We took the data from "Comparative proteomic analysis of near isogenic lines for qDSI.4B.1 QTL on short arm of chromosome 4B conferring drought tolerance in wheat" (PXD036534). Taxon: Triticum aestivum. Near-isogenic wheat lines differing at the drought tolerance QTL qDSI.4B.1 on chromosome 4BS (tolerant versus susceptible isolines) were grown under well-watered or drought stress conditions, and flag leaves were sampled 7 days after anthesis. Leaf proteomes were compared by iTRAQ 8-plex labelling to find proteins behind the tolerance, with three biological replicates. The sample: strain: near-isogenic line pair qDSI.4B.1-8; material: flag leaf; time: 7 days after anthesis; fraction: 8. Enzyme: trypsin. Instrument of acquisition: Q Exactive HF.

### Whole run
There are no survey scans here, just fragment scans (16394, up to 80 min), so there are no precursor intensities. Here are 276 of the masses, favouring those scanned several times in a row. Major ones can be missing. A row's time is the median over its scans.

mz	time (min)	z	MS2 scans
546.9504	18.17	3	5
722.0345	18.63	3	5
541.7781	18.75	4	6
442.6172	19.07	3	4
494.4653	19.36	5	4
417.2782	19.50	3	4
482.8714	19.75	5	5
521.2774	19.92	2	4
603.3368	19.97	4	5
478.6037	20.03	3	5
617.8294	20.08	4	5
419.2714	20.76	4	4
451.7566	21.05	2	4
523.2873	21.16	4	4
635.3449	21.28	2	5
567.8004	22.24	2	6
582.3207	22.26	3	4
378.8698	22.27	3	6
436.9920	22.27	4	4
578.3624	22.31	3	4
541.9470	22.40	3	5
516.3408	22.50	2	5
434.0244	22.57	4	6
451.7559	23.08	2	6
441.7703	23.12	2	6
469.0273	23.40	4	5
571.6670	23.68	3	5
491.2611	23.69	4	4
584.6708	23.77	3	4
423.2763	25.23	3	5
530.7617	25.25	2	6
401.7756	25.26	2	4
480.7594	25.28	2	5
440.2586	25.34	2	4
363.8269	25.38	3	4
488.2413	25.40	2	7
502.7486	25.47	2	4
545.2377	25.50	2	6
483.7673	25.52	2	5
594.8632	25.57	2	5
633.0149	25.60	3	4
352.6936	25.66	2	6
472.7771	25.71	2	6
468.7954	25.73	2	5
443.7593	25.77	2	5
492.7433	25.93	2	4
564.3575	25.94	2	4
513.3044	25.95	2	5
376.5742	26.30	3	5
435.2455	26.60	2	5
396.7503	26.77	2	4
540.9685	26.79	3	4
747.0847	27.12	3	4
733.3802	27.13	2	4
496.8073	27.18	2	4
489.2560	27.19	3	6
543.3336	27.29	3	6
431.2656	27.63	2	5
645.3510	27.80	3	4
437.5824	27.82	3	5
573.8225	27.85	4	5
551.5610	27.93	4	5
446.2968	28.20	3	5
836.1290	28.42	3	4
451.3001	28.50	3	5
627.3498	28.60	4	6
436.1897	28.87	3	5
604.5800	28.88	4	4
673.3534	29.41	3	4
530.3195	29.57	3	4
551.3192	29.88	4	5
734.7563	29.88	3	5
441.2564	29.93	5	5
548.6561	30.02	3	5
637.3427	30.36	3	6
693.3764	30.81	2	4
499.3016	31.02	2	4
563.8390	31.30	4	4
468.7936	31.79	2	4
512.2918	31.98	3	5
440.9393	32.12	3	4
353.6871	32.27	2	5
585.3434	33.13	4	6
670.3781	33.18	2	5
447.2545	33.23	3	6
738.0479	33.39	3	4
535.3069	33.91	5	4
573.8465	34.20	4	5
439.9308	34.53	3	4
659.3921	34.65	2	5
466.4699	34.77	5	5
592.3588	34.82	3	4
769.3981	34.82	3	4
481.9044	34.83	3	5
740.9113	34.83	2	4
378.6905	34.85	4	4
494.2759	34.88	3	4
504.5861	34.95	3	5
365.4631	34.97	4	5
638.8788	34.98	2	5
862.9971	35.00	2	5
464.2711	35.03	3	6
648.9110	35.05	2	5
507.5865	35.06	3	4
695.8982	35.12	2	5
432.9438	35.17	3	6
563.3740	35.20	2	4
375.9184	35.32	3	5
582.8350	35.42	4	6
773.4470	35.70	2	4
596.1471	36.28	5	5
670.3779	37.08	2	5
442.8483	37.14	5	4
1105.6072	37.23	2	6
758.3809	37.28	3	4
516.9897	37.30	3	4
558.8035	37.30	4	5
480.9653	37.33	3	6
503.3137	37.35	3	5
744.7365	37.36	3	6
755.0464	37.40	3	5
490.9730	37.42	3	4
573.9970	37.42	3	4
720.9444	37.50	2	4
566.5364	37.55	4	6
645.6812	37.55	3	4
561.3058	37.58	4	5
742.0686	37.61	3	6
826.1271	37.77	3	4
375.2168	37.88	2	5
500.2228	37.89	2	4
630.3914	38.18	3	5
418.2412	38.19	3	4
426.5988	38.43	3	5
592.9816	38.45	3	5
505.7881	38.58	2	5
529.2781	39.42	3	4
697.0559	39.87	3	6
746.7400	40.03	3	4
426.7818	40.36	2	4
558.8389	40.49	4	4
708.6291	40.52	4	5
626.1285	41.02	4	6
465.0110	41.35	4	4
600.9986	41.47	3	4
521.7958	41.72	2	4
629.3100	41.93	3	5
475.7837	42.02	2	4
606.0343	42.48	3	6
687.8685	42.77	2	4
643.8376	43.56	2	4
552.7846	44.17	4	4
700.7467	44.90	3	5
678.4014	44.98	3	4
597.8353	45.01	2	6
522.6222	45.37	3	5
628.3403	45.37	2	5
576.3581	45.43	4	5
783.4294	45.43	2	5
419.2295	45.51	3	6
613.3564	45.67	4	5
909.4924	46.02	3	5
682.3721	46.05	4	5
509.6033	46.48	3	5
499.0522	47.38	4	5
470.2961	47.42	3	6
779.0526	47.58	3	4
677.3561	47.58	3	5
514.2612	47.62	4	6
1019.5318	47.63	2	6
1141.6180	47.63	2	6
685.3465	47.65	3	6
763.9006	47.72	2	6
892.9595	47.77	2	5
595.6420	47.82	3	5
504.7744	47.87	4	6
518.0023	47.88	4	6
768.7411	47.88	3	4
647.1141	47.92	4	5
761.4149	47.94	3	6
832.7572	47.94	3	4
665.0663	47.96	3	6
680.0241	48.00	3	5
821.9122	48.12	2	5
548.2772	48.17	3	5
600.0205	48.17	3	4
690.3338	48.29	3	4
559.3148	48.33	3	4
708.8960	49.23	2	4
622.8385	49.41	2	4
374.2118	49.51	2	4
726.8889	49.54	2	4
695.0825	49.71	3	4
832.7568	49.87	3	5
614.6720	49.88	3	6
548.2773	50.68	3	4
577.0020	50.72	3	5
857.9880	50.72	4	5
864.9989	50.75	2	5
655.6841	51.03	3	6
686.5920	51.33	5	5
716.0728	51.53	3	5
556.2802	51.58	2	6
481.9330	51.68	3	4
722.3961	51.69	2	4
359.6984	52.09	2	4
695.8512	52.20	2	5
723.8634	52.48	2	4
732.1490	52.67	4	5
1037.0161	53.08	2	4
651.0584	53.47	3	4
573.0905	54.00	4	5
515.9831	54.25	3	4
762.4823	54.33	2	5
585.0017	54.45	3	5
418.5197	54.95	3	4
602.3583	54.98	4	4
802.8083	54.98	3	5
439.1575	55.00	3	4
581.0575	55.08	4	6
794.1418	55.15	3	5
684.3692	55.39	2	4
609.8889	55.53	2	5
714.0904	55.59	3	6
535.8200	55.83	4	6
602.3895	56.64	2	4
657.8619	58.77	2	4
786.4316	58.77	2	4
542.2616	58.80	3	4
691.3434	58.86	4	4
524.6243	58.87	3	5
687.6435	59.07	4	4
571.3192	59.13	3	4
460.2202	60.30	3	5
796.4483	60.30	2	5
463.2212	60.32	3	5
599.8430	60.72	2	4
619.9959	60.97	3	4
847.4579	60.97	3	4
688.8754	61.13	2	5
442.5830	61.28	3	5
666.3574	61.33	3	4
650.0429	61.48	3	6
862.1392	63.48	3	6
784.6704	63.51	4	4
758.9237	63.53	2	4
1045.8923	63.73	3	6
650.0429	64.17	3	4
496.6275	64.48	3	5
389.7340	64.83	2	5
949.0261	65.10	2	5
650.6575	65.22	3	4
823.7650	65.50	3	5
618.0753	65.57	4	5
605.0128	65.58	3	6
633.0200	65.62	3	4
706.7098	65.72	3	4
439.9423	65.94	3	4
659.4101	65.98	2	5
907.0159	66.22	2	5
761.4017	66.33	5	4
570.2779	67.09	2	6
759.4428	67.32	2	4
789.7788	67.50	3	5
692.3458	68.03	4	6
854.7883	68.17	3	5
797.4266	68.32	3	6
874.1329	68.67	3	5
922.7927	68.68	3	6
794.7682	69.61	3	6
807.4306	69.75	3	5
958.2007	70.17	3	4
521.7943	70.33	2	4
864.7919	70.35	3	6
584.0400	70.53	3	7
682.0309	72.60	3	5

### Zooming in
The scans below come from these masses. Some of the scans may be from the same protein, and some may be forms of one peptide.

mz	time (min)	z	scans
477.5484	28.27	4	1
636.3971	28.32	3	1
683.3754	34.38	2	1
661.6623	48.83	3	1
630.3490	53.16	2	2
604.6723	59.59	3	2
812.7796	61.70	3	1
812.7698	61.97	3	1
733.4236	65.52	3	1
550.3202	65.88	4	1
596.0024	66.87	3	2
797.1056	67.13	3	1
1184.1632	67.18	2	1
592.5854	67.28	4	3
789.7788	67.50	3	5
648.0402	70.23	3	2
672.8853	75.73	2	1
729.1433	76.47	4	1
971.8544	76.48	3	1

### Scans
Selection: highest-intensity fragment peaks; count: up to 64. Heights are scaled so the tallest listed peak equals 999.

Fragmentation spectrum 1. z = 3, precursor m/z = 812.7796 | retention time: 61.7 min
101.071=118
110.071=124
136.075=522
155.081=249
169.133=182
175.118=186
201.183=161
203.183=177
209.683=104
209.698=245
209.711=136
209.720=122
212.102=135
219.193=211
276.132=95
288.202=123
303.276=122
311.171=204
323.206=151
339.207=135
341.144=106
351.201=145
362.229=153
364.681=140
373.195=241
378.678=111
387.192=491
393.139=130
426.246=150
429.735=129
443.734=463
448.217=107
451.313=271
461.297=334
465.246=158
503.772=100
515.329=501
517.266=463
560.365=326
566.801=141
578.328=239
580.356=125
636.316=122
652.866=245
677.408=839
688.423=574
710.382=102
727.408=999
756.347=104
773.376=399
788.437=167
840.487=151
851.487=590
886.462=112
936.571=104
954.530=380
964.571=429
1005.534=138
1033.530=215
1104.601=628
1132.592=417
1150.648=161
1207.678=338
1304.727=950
Annotated peaks:
  451.31 y1
  580.36 y2
  677.41 y3
  339.21 y3^2
  362.23 b1
  461.30 b2
  560.37 b3
  688.42 b4
  851.49 b5
  964.57 b6
  788.44 y4-17
  936.57 a6
  101.07 imm Q
  136.08 imm Y
Top hit: [+304.2054]-GVVQYIYNNQFQPEK[+304.2054] via the M+1 peak
Probability correct: 95%
Next best: nothing close
Protein: Peroxiredoxin Q, chloroplastic (PRX1, Q5S1S6)

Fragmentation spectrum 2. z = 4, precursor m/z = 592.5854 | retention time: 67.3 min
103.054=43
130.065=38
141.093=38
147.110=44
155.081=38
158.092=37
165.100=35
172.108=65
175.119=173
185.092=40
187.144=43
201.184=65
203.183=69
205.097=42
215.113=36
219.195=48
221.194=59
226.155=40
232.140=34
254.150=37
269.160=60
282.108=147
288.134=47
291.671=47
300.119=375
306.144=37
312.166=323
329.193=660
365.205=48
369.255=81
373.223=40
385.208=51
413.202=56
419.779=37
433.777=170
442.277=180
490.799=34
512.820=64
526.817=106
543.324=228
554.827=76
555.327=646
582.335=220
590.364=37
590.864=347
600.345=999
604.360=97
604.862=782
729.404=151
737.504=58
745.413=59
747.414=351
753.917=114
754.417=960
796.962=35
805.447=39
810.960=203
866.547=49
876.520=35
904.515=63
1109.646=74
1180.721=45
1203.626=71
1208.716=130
Annotated peaks:
  175.12 y1
  232.14 y2
  329.19 y3
  165.10 y3^2
  442.28 y4
  543.32 y5
  600.35 y6
  747.41 y7
  737.50 b1
  369.26 b1^2
  866.55 b2
  433.78 b2^2
  526.82 b3^2
  1109.65 b4
  555.33 b4^2
  1208.72 b5
  604.86 b5^2
  754.42 b8^2
  810.96 b9^2
  158.09 y1-17
  215.11 y2-17
  312.17 y3-17
  582.34 y6-18
  291.67 y6-18^2
  729.40 y7-18
  365.21 y7-18^2
  745.41 b8-18^2
  1180.72 a5
  155.08 internal-PG
  185.09 internal-PS
  205.10 internal-FG
  254.15 internal-GVP
  282.11 internal-PSD-18
  288.13 internal-FGT-18
  300.12 internal-PSD
  306.14 internal-FGT
  413.20 internal-PSDL
Top hit: [+304.2054]-K[+304.2054]EWGVPSDLFGTLPGR
Probability correct: 99%
Next best: nothing close
Protein: Peroxiredoxin Q, chloroplastic (PRX1, Q5S1S6)

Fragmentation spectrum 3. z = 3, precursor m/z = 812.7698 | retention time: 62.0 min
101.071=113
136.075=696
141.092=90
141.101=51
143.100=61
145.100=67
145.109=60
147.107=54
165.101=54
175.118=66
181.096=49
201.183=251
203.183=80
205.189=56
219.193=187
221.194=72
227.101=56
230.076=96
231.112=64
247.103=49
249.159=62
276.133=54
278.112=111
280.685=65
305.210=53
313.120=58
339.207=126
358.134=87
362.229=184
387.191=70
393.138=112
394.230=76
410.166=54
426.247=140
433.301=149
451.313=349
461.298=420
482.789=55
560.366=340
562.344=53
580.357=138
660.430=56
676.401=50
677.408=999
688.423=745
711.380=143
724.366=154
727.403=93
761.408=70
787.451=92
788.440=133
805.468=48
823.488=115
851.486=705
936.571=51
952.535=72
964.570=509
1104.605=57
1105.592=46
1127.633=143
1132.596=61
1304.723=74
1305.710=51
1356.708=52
Annotated peaks:
  451.31 y1
  580.36 y2
  677.41 y3
  339.21 y3^2
  805.47 y4
  952.54 y5
  362.23 b1
  461.30 b2
  560.37 b3
  688.42 b4
  851.49 b5
  964.57 b6
  1127.63 b7
  1356.71 b9
  562.34 y2-18
  787.45 y4-18
  788.44 y4-17
  394.23 y4-18^2
  433.30 a2
  660.43 a4
  823.49 a5
  936.57 a6
  227.10 internal-PE
  230.08 internal-NN[+0.9840]
  276.13 internal-QF
  278.11 internal-YN
  358.13 internal-NN[+0.9840]Q
  393.14 internal-YNN[+0.9840]
  101.07 imm Q
  136.08 imm Y
  305.21 tag ion
Top hit: [+304.2054]-GVVQYIYNN[+0.9840]QFQPEK[+304.2054]
Probability correct: 55%
Next best: [+304.2054]-GVVQYIYN[+0.9840]NQFQPEK[+304.2054] 30%
Protein: Peroxiredoxin Q, chloroplastic (PRX1, Q5S1S6)

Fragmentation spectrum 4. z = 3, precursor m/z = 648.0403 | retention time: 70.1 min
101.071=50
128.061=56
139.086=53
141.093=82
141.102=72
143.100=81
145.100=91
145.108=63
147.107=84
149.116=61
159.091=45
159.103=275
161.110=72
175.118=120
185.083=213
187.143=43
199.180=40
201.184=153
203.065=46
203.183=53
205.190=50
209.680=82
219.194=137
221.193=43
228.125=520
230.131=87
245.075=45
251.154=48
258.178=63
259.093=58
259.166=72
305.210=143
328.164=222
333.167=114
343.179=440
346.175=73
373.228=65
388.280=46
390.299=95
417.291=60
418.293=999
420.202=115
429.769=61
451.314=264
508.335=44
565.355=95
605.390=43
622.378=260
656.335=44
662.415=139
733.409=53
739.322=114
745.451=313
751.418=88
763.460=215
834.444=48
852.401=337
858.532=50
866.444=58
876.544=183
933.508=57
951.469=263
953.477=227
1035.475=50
Annotated peaks:
  451.31 y1
  565.36 y2
  622.38 y3
  751.42 y4
  866.44 y5
  953.48 y6
  418.29 b1
  662.42 b3
  763.46 b4
  876.54 b5
  733.41 y4-18
  745.45 b4-18
  858.53 b5-18
  390.30 a1
  328.16 internal-PFT-18
  346.18 internal-PFT
  305.21 tag ion
Top hit: [+304.2054]-LPFTLLSDEGNK[+304.2054]
Probability correct: 99%
Next best: nothing close
Protein: Peroxiredoxin Q, chloroplastic (PRX1, Q5S1S6)

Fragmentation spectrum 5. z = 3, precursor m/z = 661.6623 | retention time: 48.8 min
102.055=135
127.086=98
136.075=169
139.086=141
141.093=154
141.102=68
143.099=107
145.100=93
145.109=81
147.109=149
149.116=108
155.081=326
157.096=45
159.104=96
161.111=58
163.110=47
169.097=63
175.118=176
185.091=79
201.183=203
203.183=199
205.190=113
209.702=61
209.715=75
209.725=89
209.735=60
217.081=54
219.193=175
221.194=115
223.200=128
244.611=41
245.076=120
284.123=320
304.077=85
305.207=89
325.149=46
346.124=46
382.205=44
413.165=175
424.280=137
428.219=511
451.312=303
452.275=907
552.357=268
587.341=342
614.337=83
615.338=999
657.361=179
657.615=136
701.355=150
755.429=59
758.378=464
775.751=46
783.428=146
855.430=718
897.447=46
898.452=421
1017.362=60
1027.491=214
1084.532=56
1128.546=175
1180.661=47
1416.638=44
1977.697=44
Annotated peaks:
  451.31 y1
  552.36 y2
  701.36 y3
  758.38 y4
  855.43 y5
  428.22 y5^2
  452.28 b1
  615.34 b2
  783.43 b4
  898.45 b5
  1027.49 b6
  1128.55 b7
  424.28 a1
  587.34 a2
  755.43 a4
  127.09 internal-PG-28
  141.10 internal-PA-28
  155.08 internal-PG
  169.10 internal-PA
  217.08 internal-DE-28
  245.08 internal-DE
  284.12 internal-PAD
  304.08 internal-PGC[+45.9877]
  346.12 internal-DET
  413.17 internal-PADE
  102.06 imm E
  136.08 imm Y
  305.21 tag ion
Top hit: [+304.2054]-FYPADETPGC[+45.9877]TK[+304.2054]
Probability correct: 99%
Next best: nothing close
Protein: Peroxiredoxin Q, chloroplastic (PRX1, Q5S1S6)

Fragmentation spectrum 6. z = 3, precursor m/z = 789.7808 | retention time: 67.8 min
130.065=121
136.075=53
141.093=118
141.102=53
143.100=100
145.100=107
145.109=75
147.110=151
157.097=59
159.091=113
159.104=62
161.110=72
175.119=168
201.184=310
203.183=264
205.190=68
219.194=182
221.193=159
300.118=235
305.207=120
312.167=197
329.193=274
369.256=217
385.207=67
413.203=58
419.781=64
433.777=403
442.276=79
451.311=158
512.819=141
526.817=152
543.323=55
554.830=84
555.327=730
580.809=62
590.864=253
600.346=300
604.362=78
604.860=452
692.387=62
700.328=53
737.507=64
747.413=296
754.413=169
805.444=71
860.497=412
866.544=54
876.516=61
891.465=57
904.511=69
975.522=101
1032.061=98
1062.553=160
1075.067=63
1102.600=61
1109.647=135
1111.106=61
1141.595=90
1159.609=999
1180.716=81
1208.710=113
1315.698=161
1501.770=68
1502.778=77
The same neutral mass as scan 2, in a different charge state and at about the same time. Recurring here: that scan's b5^2, b8^2, y1, y3, y4, y5, y6 and y7.
Annotated peaks:
  175.12 y1
  329.19 y3
  442.28 y4
  543.32 y5
  600.35 y6
  747.41 y7
  860.50 y8
  975.52 y9
  1062.55 y10
  1159.61 y11
  1315.70 y13
  1501.77 y14
  737.51 b1
  369.26 b1^2
  866.54 b2
  433.78 b2^2
  526.82 b3^2
  1109.65 b4
  555.33 b4^2
  1208.71 b5
  604.86 b5^2
  754.41 b8^2
  312.17 y3-17
  1141.60 y11-18
  904.51 b11-17^2
  1180.72 a5
  157.10 internal-GV
  300.12 internal-PSD
  413.20 internal-PSDL
  159.09 imm W
  1502.78 y14 M+1
Top hit: [+304.2054]-K[+304.2054]EWGVPSDLFGTLPGR
Probability correct: 99%
Next best: nothing close
Protein: Peroxiredoxin Q, chloroplastic (PRX1, Q5S1S6)

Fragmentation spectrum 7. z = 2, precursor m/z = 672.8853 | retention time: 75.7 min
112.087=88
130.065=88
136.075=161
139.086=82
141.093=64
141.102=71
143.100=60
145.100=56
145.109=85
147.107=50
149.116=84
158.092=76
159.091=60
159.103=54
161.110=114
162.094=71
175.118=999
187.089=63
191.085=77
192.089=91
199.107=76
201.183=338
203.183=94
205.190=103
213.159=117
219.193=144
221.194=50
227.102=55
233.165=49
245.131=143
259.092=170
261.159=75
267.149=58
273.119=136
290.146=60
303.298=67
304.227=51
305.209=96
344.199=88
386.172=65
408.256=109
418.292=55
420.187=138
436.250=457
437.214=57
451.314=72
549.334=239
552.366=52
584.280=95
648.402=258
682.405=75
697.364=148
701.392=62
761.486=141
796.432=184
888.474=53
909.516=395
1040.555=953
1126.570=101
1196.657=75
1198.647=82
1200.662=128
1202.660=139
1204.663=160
Annotated peaks:
  175.12 y1
  290.15 y2
  437.21 y3
  584.28 y4
  697.36 y5
  796.43 y6
  909.52 y7
  436.25 b1
  549.33 b2
  648.40 b3
  761.49 b4
  158.09 y1-17
  273.12 y2-17
  420.19 y3-17
  408.26 a1
  112.09 imm R-17
  305.21 tag ion
Top hit: [+304.2054]-MLVLFFDR
Probability correct: 99%
Next best: nothing close
Protein: Haloacid dehalogenase-like hydrolase domain-containing protein (CFC21_038643, A0A9R1FCF2)

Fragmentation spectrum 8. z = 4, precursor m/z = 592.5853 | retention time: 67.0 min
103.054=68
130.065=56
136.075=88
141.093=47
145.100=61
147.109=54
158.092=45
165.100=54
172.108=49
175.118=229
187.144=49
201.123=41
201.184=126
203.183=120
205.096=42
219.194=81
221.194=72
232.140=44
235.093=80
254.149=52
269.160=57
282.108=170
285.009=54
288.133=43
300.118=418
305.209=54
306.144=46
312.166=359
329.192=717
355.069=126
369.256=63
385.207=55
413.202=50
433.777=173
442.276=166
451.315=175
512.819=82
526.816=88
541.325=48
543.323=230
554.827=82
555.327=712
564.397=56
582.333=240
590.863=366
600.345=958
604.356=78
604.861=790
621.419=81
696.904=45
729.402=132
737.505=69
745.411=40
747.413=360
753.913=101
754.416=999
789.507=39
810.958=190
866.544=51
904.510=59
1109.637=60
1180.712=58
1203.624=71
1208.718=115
The same precursor as scan 2 and at about the same time. Shared peaks include scan 2's y1, y2, y3, y3^2, y4, y5, y6 and y7.
Annotated peaks:
  175.12 y1
  232.14 y2
  329.19 y3
  165.10 y3^2
  442.28 y4
  543.32 y5
  600.35 y6
  747.41 y7
  737.51 b1
  369.26 b1^2
  866.54 b2
  433.78 b2^2
  526.82 b3^2
  1109.64 b4
  555.33 b4^2
  1208.72 b5
  604.86 b5^2
  696.90 b7^2
  754.42 b8^2
  810.96 b9^2
  158.09 y1-17
  312.17 y3-17
  582.33 y6-18
  729.40 y7-18
  745.41 b8-18^2
  904.51 b11-17^2
  205.10 internal-FG
  254.15 internal-GVP
  282.11 internal-PSD-18
  288.13 internal-FGT-18
  300.12 internal-PSD
  306.14 internal-FGT
  413.20 internal-PSDL
  305.21 tag ion
Top hit: [+304.2054]-K[+304.2054]EWGVPSDLFGTLPGR
Probability correct: 99%
Next best: nothing close
Protein: Peroxiredoxin Q, chloroplastic (PRX1, Q5S1S6)

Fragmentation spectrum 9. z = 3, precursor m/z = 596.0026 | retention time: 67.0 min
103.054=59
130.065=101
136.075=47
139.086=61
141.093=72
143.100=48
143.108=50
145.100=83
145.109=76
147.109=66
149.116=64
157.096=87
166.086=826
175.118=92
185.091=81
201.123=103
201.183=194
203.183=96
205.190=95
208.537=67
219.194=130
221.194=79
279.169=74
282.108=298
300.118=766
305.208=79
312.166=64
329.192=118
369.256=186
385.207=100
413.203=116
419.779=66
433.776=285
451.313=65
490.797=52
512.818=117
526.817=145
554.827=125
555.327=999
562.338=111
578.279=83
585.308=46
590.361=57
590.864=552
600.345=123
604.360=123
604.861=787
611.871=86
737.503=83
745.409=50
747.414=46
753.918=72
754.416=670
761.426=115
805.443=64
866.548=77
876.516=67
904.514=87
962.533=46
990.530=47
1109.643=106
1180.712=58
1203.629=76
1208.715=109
Relative to scan 8, the neutral mass is about 581.33 Da lighter. The peaks in common include that scan's b2, b2^2, b3^2, b4, b4^2, b5, b5^2 and b8^2. Moved by the same mass: scan 8's y7 to 166.09 (y1 here).
Annotated peaks:
  166.09 y1
  279.17 y2
  578.28 y5
  737.50 b1
  369.26 b1^2
  866.55 b2
  433.78 b2^2
  526.82 b3^2
  1109.64 b4
  555.33 b4^2
  1208.72 b5
  604.86 b5^2
  754.42 b8^2
  745.41 b8-18^2
  1180.71 a5
  157.10 internal-GV
  185.09 internal-PS
  282.11 internal-PSD-18
  300.12 internal-PSD
  413.20 internal-PSDL
  305.21 tag ion
Top hit: [+304.2054]-K[+304.2054]EWGVPSDLF
Probability correct: 99%
Next best: nothing close
Protein: Peroxiredoxin Q, chloroplastic (PRX1, Q5S1S6)

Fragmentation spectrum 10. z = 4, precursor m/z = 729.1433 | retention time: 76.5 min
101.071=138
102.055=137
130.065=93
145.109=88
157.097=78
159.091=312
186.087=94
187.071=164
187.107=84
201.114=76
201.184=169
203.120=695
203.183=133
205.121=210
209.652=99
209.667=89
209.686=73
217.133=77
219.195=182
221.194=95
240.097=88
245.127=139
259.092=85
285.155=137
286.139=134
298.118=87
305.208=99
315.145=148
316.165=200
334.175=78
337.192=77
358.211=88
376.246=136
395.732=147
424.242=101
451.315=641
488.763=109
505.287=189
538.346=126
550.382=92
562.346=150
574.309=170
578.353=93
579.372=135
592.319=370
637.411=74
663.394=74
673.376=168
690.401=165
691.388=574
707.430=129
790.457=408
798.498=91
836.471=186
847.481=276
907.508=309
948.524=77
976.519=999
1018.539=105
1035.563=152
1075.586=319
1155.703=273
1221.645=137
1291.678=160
Annotated peaks:
  451.32 y1
  579.37 y2
  707.43 y3
  836.47 y4
  907.51 y5
  1035.56 y6
  1221.65 y7
  376.25 b1
  505.29 b2
  592.32 b3
  691.39 b4
  790.46 b5
  847.48 b6
  976.52 b7
  1075.59 b8
  562.35 y2-17
  690.40 y3-17
  1018.54 y6-17
  574.31 b3-18
  673.38 b4-18
  1291.68 b10-18
  663.39 a4
  948.52 a7
  157.10 internal-VG
  186.09 internal-GQ
  187.07 internal-GE
  187.11 internal-SV
  285.16 internal-VGQ
  286.14 internal-VGE
  315.15 internal-QW
  316.17 internal-VFS-18
  334.18 internal-VFS
  101.07 imm Q
  102.06 imm E
  159.09 imm W
  305.21 tag ion
Top hit: [+304.2054]-AESVVGEVFSVVGQWQAEQQK[+304.2054]
Probability correct: 99%
Next best: nothing close
Protein: Uncharacterized protein (LOC123046131, A0A3B6CCL2)

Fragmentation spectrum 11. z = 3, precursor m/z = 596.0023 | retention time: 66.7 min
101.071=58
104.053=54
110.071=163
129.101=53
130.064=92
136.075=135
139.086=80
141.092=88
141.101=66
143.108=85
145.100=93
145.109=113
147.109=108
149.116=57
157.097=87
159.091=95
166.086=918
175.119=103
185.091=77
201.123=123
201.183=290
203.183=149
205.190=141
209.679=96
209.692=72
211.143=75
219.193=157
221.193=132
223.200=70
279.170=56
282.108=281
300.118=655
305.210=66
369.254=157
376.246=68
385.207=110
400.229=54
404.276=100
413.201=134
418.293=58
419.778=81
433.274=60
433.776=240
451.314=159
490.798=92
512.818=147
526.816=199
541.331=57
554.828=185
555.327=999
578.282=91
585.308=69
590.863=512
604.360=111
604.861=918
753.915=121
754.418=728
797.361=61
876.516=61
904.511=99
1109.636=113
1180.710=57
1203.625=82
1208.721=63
Same precursor as scan 9 and at about the same time. Recurring here: scan 9's b4, b4^2, b5, b5^2, b8^2, y1, y2 and y5.
Annotated peaks:
  166.09 y1
  279.17 y2
  578.28 y5
  369.25 b1^2
  433.78 b2^2
  526.82 b3^2
  1109.64 b4
  555.33 b4^2
  1208.72 b5
  604.86 b5^2
  754.42 b8^2
  129.10 internal-GV-28
  157.10 internal-GV
  185.09 internal-PS
  282.11 internal-PSD-18
  300.12 internal-PSD
  413.20 internal-PSDL
  159.09 imm W
  305.21 tag ion
Top hit: [+304.2054]-K[+304.2054]EWGVPSDLF
Probability correct: 99%
Next best: nothing close
Protein: Peroxiredoxin Q, chloroplastic (PRX1, Q5S1S6)

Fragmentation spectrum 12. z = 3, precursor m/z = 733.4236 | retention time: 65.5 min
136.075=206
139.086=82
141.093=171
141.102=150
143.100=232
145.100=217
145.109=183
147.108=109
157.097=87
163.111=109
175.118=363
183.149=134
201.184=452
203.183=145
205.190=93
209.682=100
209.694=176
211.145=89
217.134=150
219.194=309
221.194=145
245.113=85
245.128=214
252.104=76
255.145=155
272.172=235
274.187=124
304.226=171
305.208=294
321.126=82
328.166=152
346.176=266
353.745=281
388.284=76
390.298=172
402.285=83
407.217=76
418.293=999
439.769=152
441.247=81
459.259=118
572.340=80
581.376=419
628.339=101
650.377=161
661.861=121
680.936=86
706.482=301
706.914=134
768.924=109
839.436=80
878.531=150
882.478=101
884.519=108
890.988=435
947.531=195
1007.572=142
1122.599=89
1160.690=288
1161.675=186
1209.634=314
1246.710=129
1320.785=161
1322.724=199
Against scan 4, this peptide measures about 256.15 Da heavier. The peaks in common include scan 4's b1. Moved by the same mass: that scan's y3 to 878.53 (y5 here), y4 to 1007.57 (y6 here), y5 to 1122.60 (y7 here), y6 to 1209.63 (y8 here).
Annotated peaks:
  175.12 y1
  274.19 y2
  706.48 y3
  353.75 y3^2
  878.53 y5
  439.77 y5^2
  1007.57 y6
  1122.60 y7
  1209.63 y8
  1322.72 y9
  661.86 y9^2
  768.92 y11^2
  890.99 y13^2
  418.29 b1
  882.48 y13-17^2
  390.30 a1
  328.17 internal-PFT-18
  346.18 internal-PFT
  459.26 internal-PFTL
  572.34 internal-PFTLL
  305.21 tag ion
Top hit: [+304.2054]-LPFTLLSDEGN[+0.9840]K[+304.2054]VR
Probability correct: 99%
Next best: nothing close
Protein: Peroxiredoxin Q, chloroplastic (PRX1, Q5S1S6)

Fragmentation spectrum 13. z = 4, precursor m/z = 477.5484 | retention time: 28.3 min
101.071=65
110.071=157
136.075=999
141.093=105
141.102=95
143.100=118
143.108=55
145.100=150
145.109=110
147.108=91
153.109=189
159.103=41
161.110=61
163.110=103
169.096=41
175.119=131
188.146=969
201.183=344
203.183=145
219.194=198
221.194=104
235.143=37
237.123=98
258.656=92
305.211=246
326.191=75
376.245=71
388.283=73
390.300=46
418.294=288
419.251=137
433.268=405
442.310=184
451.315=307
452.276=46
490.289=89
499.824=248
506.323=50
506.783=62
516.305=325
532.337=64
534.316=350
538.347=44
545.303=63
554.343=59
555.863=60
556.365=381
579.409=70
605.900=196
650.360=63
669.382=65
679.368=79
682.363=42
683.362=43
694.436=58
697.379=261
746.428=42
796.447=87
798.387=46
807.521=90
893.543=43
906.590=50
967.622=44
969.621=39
Annotated peaks:
  451.32 y1
  442.31 y2^2
  499.82 y3^2
  556.37 y4^2
  605.90 y5^2
  433.27 b1
  534.32 b2
  697.38 b3
  796.45 b4
  516.31 b2-18
  679.37 b3-18
  506.32 a2
  669.38 a3
  101.07 imm Q
  136.08 imm Y
  305.21 tag ion
Top hit: [+304.2054]-QTYVLDK[+304.2054]K[+304.2054]
Probability correct: 99%
Next best: nothing close
Protein: Peroxiredoxin Q, chloroplastic (PRX1, Q5S1S6)

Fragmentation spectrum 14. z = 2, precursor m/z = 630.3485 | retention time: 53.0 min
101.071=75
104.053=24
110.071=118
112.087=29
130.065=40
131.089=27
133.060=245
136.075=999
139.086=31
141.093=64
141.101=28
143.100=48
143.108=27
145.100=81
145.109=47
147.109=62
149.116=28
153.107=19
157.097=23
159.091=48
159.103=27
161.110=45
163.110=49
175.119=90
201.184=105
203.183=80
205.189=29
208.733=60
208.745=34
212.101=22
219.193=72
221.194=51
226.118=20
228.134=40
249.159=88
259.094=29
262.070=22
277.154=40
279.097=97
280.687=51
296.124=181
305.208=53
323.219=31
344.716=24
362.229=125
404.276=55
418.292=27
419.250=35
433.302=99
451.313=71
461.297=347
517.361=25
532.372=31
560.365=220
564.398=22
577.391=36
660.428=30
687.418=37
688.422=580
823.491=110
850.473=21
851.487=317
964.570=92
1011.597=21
Annotated peaks:
  133.06 y1
  296.12 y2
  362.23 b1
  461.30 b2
  560.37 b3
  688.42 b4
  851.49 b5
  964.57 b6
  279.10 y2-17
  433.30 a2
  532.37 a3
  660.43 a4
  823.49 a5
  228.13 internal-VQ
  249.16 internal-YI-28
  277.15 internal-YI
  101.07 imm Q
  136.08 imm Y
  305.21 tag ion
Top hit: [+304.2054]-GVVQYIYN
Probability correct: 99%
Next best: nothing close
Protein: Peroxiredoxin Q, chloroplastic (PRX1, Q5S1S6)

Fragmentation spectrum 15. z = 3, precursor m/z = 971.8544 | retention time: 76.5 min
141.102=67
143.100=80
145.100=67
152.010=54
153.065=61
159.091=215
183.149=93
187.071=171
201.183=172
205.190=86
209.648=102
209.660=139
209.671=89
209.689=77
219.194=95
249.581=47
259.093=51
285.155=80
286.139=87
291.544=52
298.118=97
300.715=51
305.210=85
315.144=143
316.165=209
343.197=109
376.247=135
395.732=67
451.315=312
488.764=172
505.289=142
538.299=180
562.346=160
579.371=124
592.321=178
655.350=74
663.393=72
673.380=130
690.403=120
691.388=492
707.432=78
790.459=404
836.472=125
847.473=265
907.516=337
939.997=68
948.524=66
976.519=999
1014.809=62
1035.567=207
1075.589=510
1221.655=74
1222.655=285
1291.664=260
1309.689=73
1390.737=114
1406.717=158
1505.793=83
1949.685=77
Same neutral mass as scan 10, in a different charge state and at about the same time. The peaks in common include that scan's b8, y1, y2, y3, y4, y5, y6 and y7.
Annotated peaks:
  451.32 y1
  579.37 y2
  707.43 y3
  836.47 y4
  907.52 y5
  1035.57 y6
  1221.66 y7
  1406.72 y9
  1505.79 y10
  376.25 b1
  505.29 b2
  592.32 b3
  691.39 b4
  790.46 b5
  847.47 b6
  976.52 b7
  1075.59 b8
  1222.66 b9
  1309.69 b10
  562.35 y2-17
  690.40 y3-17
  673.38 b4-18
  1291.66 b10-18
  1390.74 b11-18
  663.39 a4
  948.52 a7
  187.07 internal-GE
  285.16 internal-VGQ
  286.14 internal-VGE
  315.14 internal-QW
  343.20 internal-SVVG
  159.09 imm W
  305.21 tag ion
Top hit: [+304.2054]-AESVVGEVFSVVGQWQAEQQK[+304.2054]
Probability correct: 99%
Next best: nothing close
Protein: Uncharacterized protein (LOC123046131, A0A3B6CCL2)

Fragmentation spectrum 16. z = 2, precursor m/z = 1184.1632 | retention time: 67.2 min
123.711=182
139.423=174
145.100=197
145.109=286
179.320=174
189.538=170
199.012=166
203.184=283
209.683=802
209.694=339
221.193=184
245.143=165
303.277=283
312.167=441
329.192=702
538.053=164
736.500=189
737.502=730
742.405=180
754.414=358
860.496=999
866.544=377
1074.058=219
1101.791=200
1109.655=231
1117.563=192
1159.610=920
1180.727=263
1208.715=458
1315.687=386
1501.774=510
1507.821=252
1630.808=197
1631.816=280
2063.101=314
The same neutral mass as scan 8, in a different charge state and at about the same time. The peaks in common include that scan's b1, b2, b4, b5, b8^2 and y3.
Annotated peaks:
  329.19 y3
  860.50 y8
  1159.61 y11
  1315.69 y13
  1501.77 y14
  1630.81 y15
  737.50 b1
  866.54 b2
  1109.66 b4
  1208.72 b5
  1507.82 b8
  754.41 b8^2
  312.17 y3-17
  1180.73 a5
  1631.82 y15 M+1
Top hit: [+304.2054]-K[+304.2054]EWGVPSDLFGTLPGR
Probability correct: 90%
Next best: nothing close
Protein: Peroxiredoxin Q, chloroplastic (PRX1, Q5S1S6)

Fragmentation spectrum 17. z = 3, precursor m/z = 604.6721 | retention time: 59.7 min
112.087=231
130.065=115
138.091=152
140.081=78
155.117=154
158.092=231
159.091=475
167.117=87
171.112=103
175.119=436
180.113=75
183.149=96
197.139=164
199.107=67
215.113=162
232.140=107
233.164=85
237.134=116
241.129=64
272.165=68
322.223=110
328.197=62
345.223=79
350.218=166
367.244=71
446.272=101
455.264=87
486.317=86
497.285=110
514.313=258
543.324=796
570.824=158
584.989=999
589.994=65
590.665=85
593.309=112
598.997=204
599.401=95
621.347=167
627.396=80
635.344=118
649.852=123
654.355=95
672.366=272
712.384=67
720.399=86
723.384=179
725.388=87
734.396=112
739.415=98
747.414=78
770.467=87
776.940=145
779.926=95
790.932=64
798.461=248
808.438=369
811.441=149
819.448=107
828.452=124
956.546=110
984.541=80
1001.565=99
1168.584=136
Annotated peaks:
  175.12 y1
  232.14 y2
  345.22 y3
  734.40 b11^2
  790.93 b12^2
  819.45 b13^2
  158.09 y1-17
  215.11 y2-17
  328.20 y3-17
  725.39 b11-18^2
  599.00 precursor-17^3
  112.09 imm R-17
Top hit: [+304.2054]-SAFPSSFPVRSLGR
Probability correct: 40%
Next best: nothing close
Protein: Uncharacterized protein (LOC123046131, A0A3B6CCL2), if the peptide is right

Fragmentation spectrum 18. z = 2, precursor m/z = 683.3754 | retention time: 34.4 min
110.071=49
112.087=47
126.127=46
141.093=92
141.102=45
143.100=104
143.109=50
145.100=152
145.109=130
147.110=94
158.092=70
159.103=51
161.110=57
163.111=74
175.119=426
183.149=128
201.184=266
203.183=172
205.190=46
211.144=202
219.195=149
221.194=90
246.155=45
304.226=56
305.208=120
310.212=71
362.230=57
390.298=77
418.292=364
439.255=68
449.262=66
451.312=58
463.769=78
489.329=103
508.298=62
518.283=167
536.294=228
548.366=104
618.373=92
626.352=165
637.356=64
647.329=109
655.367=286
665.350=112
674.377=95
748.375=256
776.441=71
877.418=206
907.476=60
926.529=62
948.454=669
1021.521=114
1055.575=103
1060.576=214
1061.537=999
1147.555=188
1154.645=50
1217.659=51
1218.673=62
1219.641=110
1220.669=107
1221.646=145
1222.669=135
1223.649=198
Annotated peaks:
  175.12 y1
  246.16 y2
  647.33 y6
  748.38 y7
  877.42 y8
  948.45 y9
  418.29 b1
  489.33 b2
  618.37 b3
  776.44 b5
  907.48 b6
  1021.52 b7
  158.09 y1-17
  390.30 a1
  674.38 precursor-18^2
  112.09 imm R-17
Top hit: [+304.2054]-LAETGMNVAR
Probability correct: 99%
Next best: nothing close
Protein: Pyruvate kinase (LOC123181626, A0A3B5ZV09)

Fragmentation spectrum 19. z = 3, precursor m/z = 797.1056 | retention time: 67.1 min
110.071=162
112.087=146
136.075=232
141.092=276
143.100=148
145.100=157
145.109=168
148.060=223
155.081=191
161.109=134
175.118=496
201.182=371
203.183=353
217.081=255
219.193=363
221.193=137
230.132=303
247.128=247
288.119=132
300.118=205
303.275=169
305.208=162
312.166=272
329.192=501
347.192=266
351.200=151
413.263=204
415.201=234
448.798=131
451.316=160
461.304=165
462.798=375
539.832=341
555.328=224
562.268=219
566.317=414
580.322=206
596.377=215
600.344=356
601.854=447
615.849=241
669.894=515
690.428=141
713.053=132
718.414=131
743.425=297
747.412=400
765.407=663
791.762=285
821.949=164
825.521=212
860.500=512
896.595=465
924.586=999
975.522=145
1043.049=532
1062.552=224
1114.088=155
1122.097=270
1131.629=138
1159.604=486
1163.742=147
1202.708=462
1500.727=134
Relative to scan 6, the neutral mass is about 21.97 Da heavier. The peaks in common include scan 6's y1, y3, y6, y7, y8, y9, y10 and y11. Shifted by that mass, divided by the ion's charge: that scan's b4 to 1131.63, b4^2 to 566.32, b5^2 to 615.85, b8^2 to 765.41.
Annotated peaks:
  175.12 y1
  329.19 y3
  600.34 y6
  747.41 y7
  860.50 y8
  975.52 y9
  1062.55 y10
  1159.60 y11
  1131.63 b4
  566.32 b4^2
  615.85 b5^2
  765.41 b8^2
  821.95 b9^2
  312.17 y3-17
  300.12 internal-PSD
  112.09 imm R-17
  305.21 tag ion
Top hit: [+304.2054]-K[+304.2054]EWGVPSDLFGTLPGR with a sodium ion in place of a proton (+21.982 Da); the site is not settled
Probability correct: 90%
Next best: nothing close
Protein: Peroxiredoxin Q, chloroplastic (PRX1, Q5S1S6)

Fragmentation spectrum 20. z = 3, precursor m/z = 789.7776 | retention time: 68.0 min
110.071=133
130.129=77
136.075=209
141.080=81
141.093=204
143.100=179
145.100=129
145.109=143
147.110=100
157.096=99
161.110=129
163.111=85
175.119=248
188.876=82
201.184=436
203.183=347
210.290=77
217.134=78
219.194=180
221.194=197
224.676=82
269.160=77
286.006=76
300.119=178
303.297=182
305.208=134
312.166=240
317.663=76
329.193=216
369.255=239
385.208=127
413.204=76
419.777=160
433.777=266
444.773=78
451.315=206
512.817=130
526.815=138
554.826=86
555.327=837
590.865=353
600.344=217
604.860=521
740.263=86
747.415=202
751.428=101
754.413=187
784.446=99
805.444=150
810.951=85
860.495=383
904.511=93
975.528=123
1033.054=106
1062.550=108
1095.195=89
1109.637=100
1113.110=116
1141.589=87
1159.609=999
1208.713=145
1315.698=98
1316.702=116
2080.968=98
The same neutral mass as scan 16, at another charge. Recurring here: scan 16's b4, b5, b8^2, y3, y8, y11 and y13.
Annotated peaks:
  175.12 y1
  329.19 y3
  600.34 y6
  747.42 y7
  860.50 y8
  975.53 y9
  1062.55 y10
  1159.61 y11
  1315.70 y13
  369.26 b1^2
  433.78 b2^2
  526.82 b3^2
  1109.64 b4
  555.33 b4^2
  1208.71 b5
  604.86 b5^2
  754.41 b8^2
  810.95 b9^2
  312.17 y3-17
  1141.59 y11-18
  904.51 b11-17^2
  157.10 internal-GV
  300.12 internal-PSD
  305.21 tag ion
  1316.70 y13 M+1
Top hit: [+304.2054]-K[+304.2054]EWGVPSDLFGTLPGR
Probability correct: 99%
Next best: nothing close
Protein: Peroxiredoxin Q, chloroplastic (PRX1, Q5S1S6)

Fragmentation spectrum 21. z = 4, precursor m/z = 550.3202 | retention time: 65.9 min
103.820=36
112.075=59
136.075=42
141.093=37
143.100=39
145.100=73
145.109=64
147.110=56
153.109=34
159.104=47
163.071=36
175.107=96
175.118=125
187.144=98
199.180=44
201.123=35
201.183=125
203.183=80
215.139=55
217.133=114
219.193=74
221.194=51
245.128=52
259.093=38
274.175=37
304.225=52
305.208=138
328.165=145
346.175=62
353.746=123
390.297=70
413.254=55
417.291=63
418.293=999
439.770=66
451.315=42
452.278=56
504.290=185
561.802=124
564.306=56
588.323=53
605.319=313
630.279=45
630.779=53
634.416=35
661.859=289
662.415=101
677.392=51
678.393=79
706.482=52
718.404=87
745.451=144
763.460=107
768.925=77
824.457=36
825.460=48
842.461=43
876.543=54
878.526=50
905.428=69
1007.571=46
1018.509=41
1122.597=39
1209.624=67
Same neutral mass as scan 12, at another charge and at about the same time. Recurring here: that scan's y3^2, y5, y5^2, y6, y7, y8, y9^2 and y11^2.
Annotated peaks:
  175.12 y1
  706.48 y3
  353.75 y3^2
  878.53 y5
  439.77 y5^2
  1007.57 y6
  504.29 y6^2
  1122.60 y7
  561.80 y7^2
  1209.62 y8
  605.32 y8^2
  661.86 y9^2
  718.40 y10^2
  768.93 y11^2
  842.46 y12^2
  418.29 b1
  662.42 b3
  763.46 b4
  876.54 b5
  745.45 b4-18
  390.30 a1
  634.42 a3
  187.14 internal-TL-28
  201.12 internal-LS
  215.14 internal-TL
  217.13 internal-PF-28
  245.13 internal-PF
  328.17 internal-PFT-18
  346.18 internal-PFT
  305.21 tag ion
Top hit: [+304.2054]-LPFTLLSDEGN[+0.9840]K[+304.2054]VR
Probability correct: 99%
Next best: nothing close
Protein: Peroxiredoxin Q, chloroplastic (PRX1, Q5S1S6)

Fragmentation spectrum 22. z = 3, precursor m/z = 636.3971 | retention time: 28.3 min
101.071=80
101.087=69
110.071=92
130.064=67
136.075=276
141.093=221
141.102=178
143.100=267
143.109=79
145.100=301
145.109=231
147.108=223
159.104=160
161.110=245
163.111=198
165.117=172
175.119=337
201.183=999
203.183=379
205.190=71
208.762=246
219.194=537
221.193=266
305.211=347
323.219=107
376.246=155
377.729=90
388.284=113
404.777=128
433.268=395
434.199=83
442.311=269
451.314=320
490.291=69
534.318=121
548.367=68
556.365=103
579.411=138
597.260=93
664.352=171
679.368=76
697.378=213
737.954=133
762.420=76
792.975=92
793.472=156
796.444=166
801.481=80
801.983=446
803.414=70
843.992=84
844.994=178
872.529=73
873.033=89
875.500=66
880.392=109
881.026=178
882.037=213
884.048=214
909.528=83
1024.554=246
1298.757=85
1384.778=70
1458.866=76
Same neutral mass as scan 13, in a different charge state and at about the same time. The peaks in common include that scan's b1, b2, b3, b4, y1, y2^2 and y4^2.
Annotated peaks:
  451.31 y1
  442.31 y2^2
  556.37 y4^2
  737.95 y7^2
  433.27 b1
  534.32 b2
  697.38 b3
  796.44 b4
  909.53 b5
  1024.55 b6
  679.37 b3-18
  101.07 imm Q
  136.08 imm Y
  305.21 tag ion
Top hit: [+304.2054]-QTYVLDK[+304.2054]K[+304.2054]
Probability correct: 99%
Next best: nothing close
Protein: Peroxiredoxin Q, chloroplastic (PRX1, Q5S1S6)

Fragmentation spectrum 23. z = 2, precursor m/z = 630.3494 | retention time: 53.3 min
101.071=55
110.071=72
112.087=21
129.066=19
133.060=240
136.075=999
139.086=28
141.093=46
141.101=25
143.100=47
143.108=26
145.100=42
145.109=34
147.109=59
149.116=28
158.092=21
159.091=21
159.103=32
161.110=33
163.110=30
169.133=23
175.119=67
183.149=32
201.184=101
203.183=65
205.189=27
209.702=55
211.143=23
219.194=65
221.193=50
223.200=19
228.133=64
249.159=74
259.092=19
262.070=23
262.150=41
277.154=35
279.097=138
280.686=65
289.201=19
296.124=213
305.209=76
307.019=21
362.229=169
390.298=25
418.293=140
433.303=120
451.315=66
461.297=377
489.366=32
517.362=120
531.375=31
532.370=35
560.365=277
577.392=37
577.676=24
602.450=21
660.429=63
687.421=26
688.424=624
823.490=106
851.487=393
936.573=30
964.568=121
Same precursor as scan 14 and at about the same time. Shared peaks include scan 14's b1, b2, b3, b4, b5, b6, y1 and y2.
Annotated peaks:
  133.06 y1
  296.12 y2
  362.23 b1
  461.30 b2
  560.37 b3
  688.42 b4
  851.49 b5
  964.57 b6
  279.10 y2-17
  433.30 a2
  532.37 a3
  660.43 a4
  823.49 a5
  936.57 a6
  228.13 internal-VQ
  249.16 internal-YI-28
  277.15 internal-YI
  101.07 imm Q
  136.08 imm Y
  305.21 tag ion
Top hit: [+304.2054]-GVVQYIYN
Probability correct: 99%
Next best: nothing close
Protein: Peroxiredoxin Q, chloroplastic (PRX1, Q5S1S6)

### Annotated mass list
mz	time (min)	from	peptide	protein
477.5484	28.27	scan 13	[+304.2054]-QTYVLDK[+304.2054]K[+304.2054]	PRX1
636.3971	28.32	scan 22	[+304.2054]-QTYVLDK[+304.2054]K[+304.2054]	PRX1
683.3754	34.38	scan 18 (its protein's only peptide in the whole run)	[+304.2054]-LAETGMNVAR	Pyruvate kinase (A0A3B5ZV09) (rests on one peptide)
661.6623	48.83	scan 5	[+304.2054]-FYPADETPGC[+45.9877]TK[+304.2054]	PRX1
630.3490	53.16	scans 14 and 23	[+304.2054]-GVVQYIYN	PRX1
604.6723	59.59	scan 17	[+304.2054]-SAFPSSFPVRSLGR (only a guess)	Uncharacterized protein (A0A3B6CCL2), if the peptide is right
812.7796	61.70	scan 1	[+304.2054]-GVVQYIYNNQFQPEK[+304.2054] via the M+1 peak	PRX1
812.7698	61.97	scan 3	[+304.2054]-GVVQYIYNN[+0.9840]QFQPEK[+304.2054] (uncertain)	PRX1
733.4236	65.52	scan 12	[+304.2054]-LPFTLLSDEGN[+0.9840]K[+304.2054]VR	PRX1
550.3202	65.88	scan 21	[+304.2054]-LPFTLLSDEGN[+0.9840]K[+304.2054]VR	PRX1
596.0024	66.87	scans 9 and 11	[+304.2054]-K[+304.2054]EWGVPSDLF	PRX1
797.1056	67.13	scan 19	[+304.2054]-K[+304.2054]EWGVPSDLFGTLPGR and a sodium ion in place of a proton (+21.982 Da), position not fixed by the fragments	PRX1
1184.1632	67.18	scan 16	[+304.2054]-K[+304.2054]EWGVPSDLFGTLPGR	PRX1
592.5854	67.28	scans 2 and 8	[+304.2054]-K[+304.2054]EWGVPSDLFGTLPGR	PRX1
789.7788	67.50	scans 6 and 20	[+304.2054]-K[+304.2054]EWGVPSDLFGTLPGR	PRX1
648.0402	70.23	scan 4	[+304.2054]-LPFTLLSDEGNK[+304.2054]	PRX1
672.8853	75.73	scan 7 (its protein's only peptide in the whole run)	[+304.2054]-MLVLFFDR	Haloacid dehalogenase-like hydrolase domain-containing protein (A0A9R1FCF2) (rests on one peptide)
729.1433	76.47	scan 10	[+304.2054]-AESVVGEVFSVVGQWQAEQQK[+304.2054]	Uncharacterized protein (A0A3B6CCL2)
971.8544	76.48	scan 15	[+304.2054]-AESVVGEVFSVVGQWQAEQQK[+304.2054]	Uncharacterized protein (A0A3B6CCL2)

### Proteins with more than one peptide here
- Scans 1, 2, 3, 4, 5, 6, 8, 9, 11, 12, 13, 14, 16, 19, 20, 21, 22 and 23: 8 peptides of Peroxiredoxin Q, chloroplastic (PRX1, Q5S1S6). These scans cover residues 103-114 and 153-205 of its 217 residues.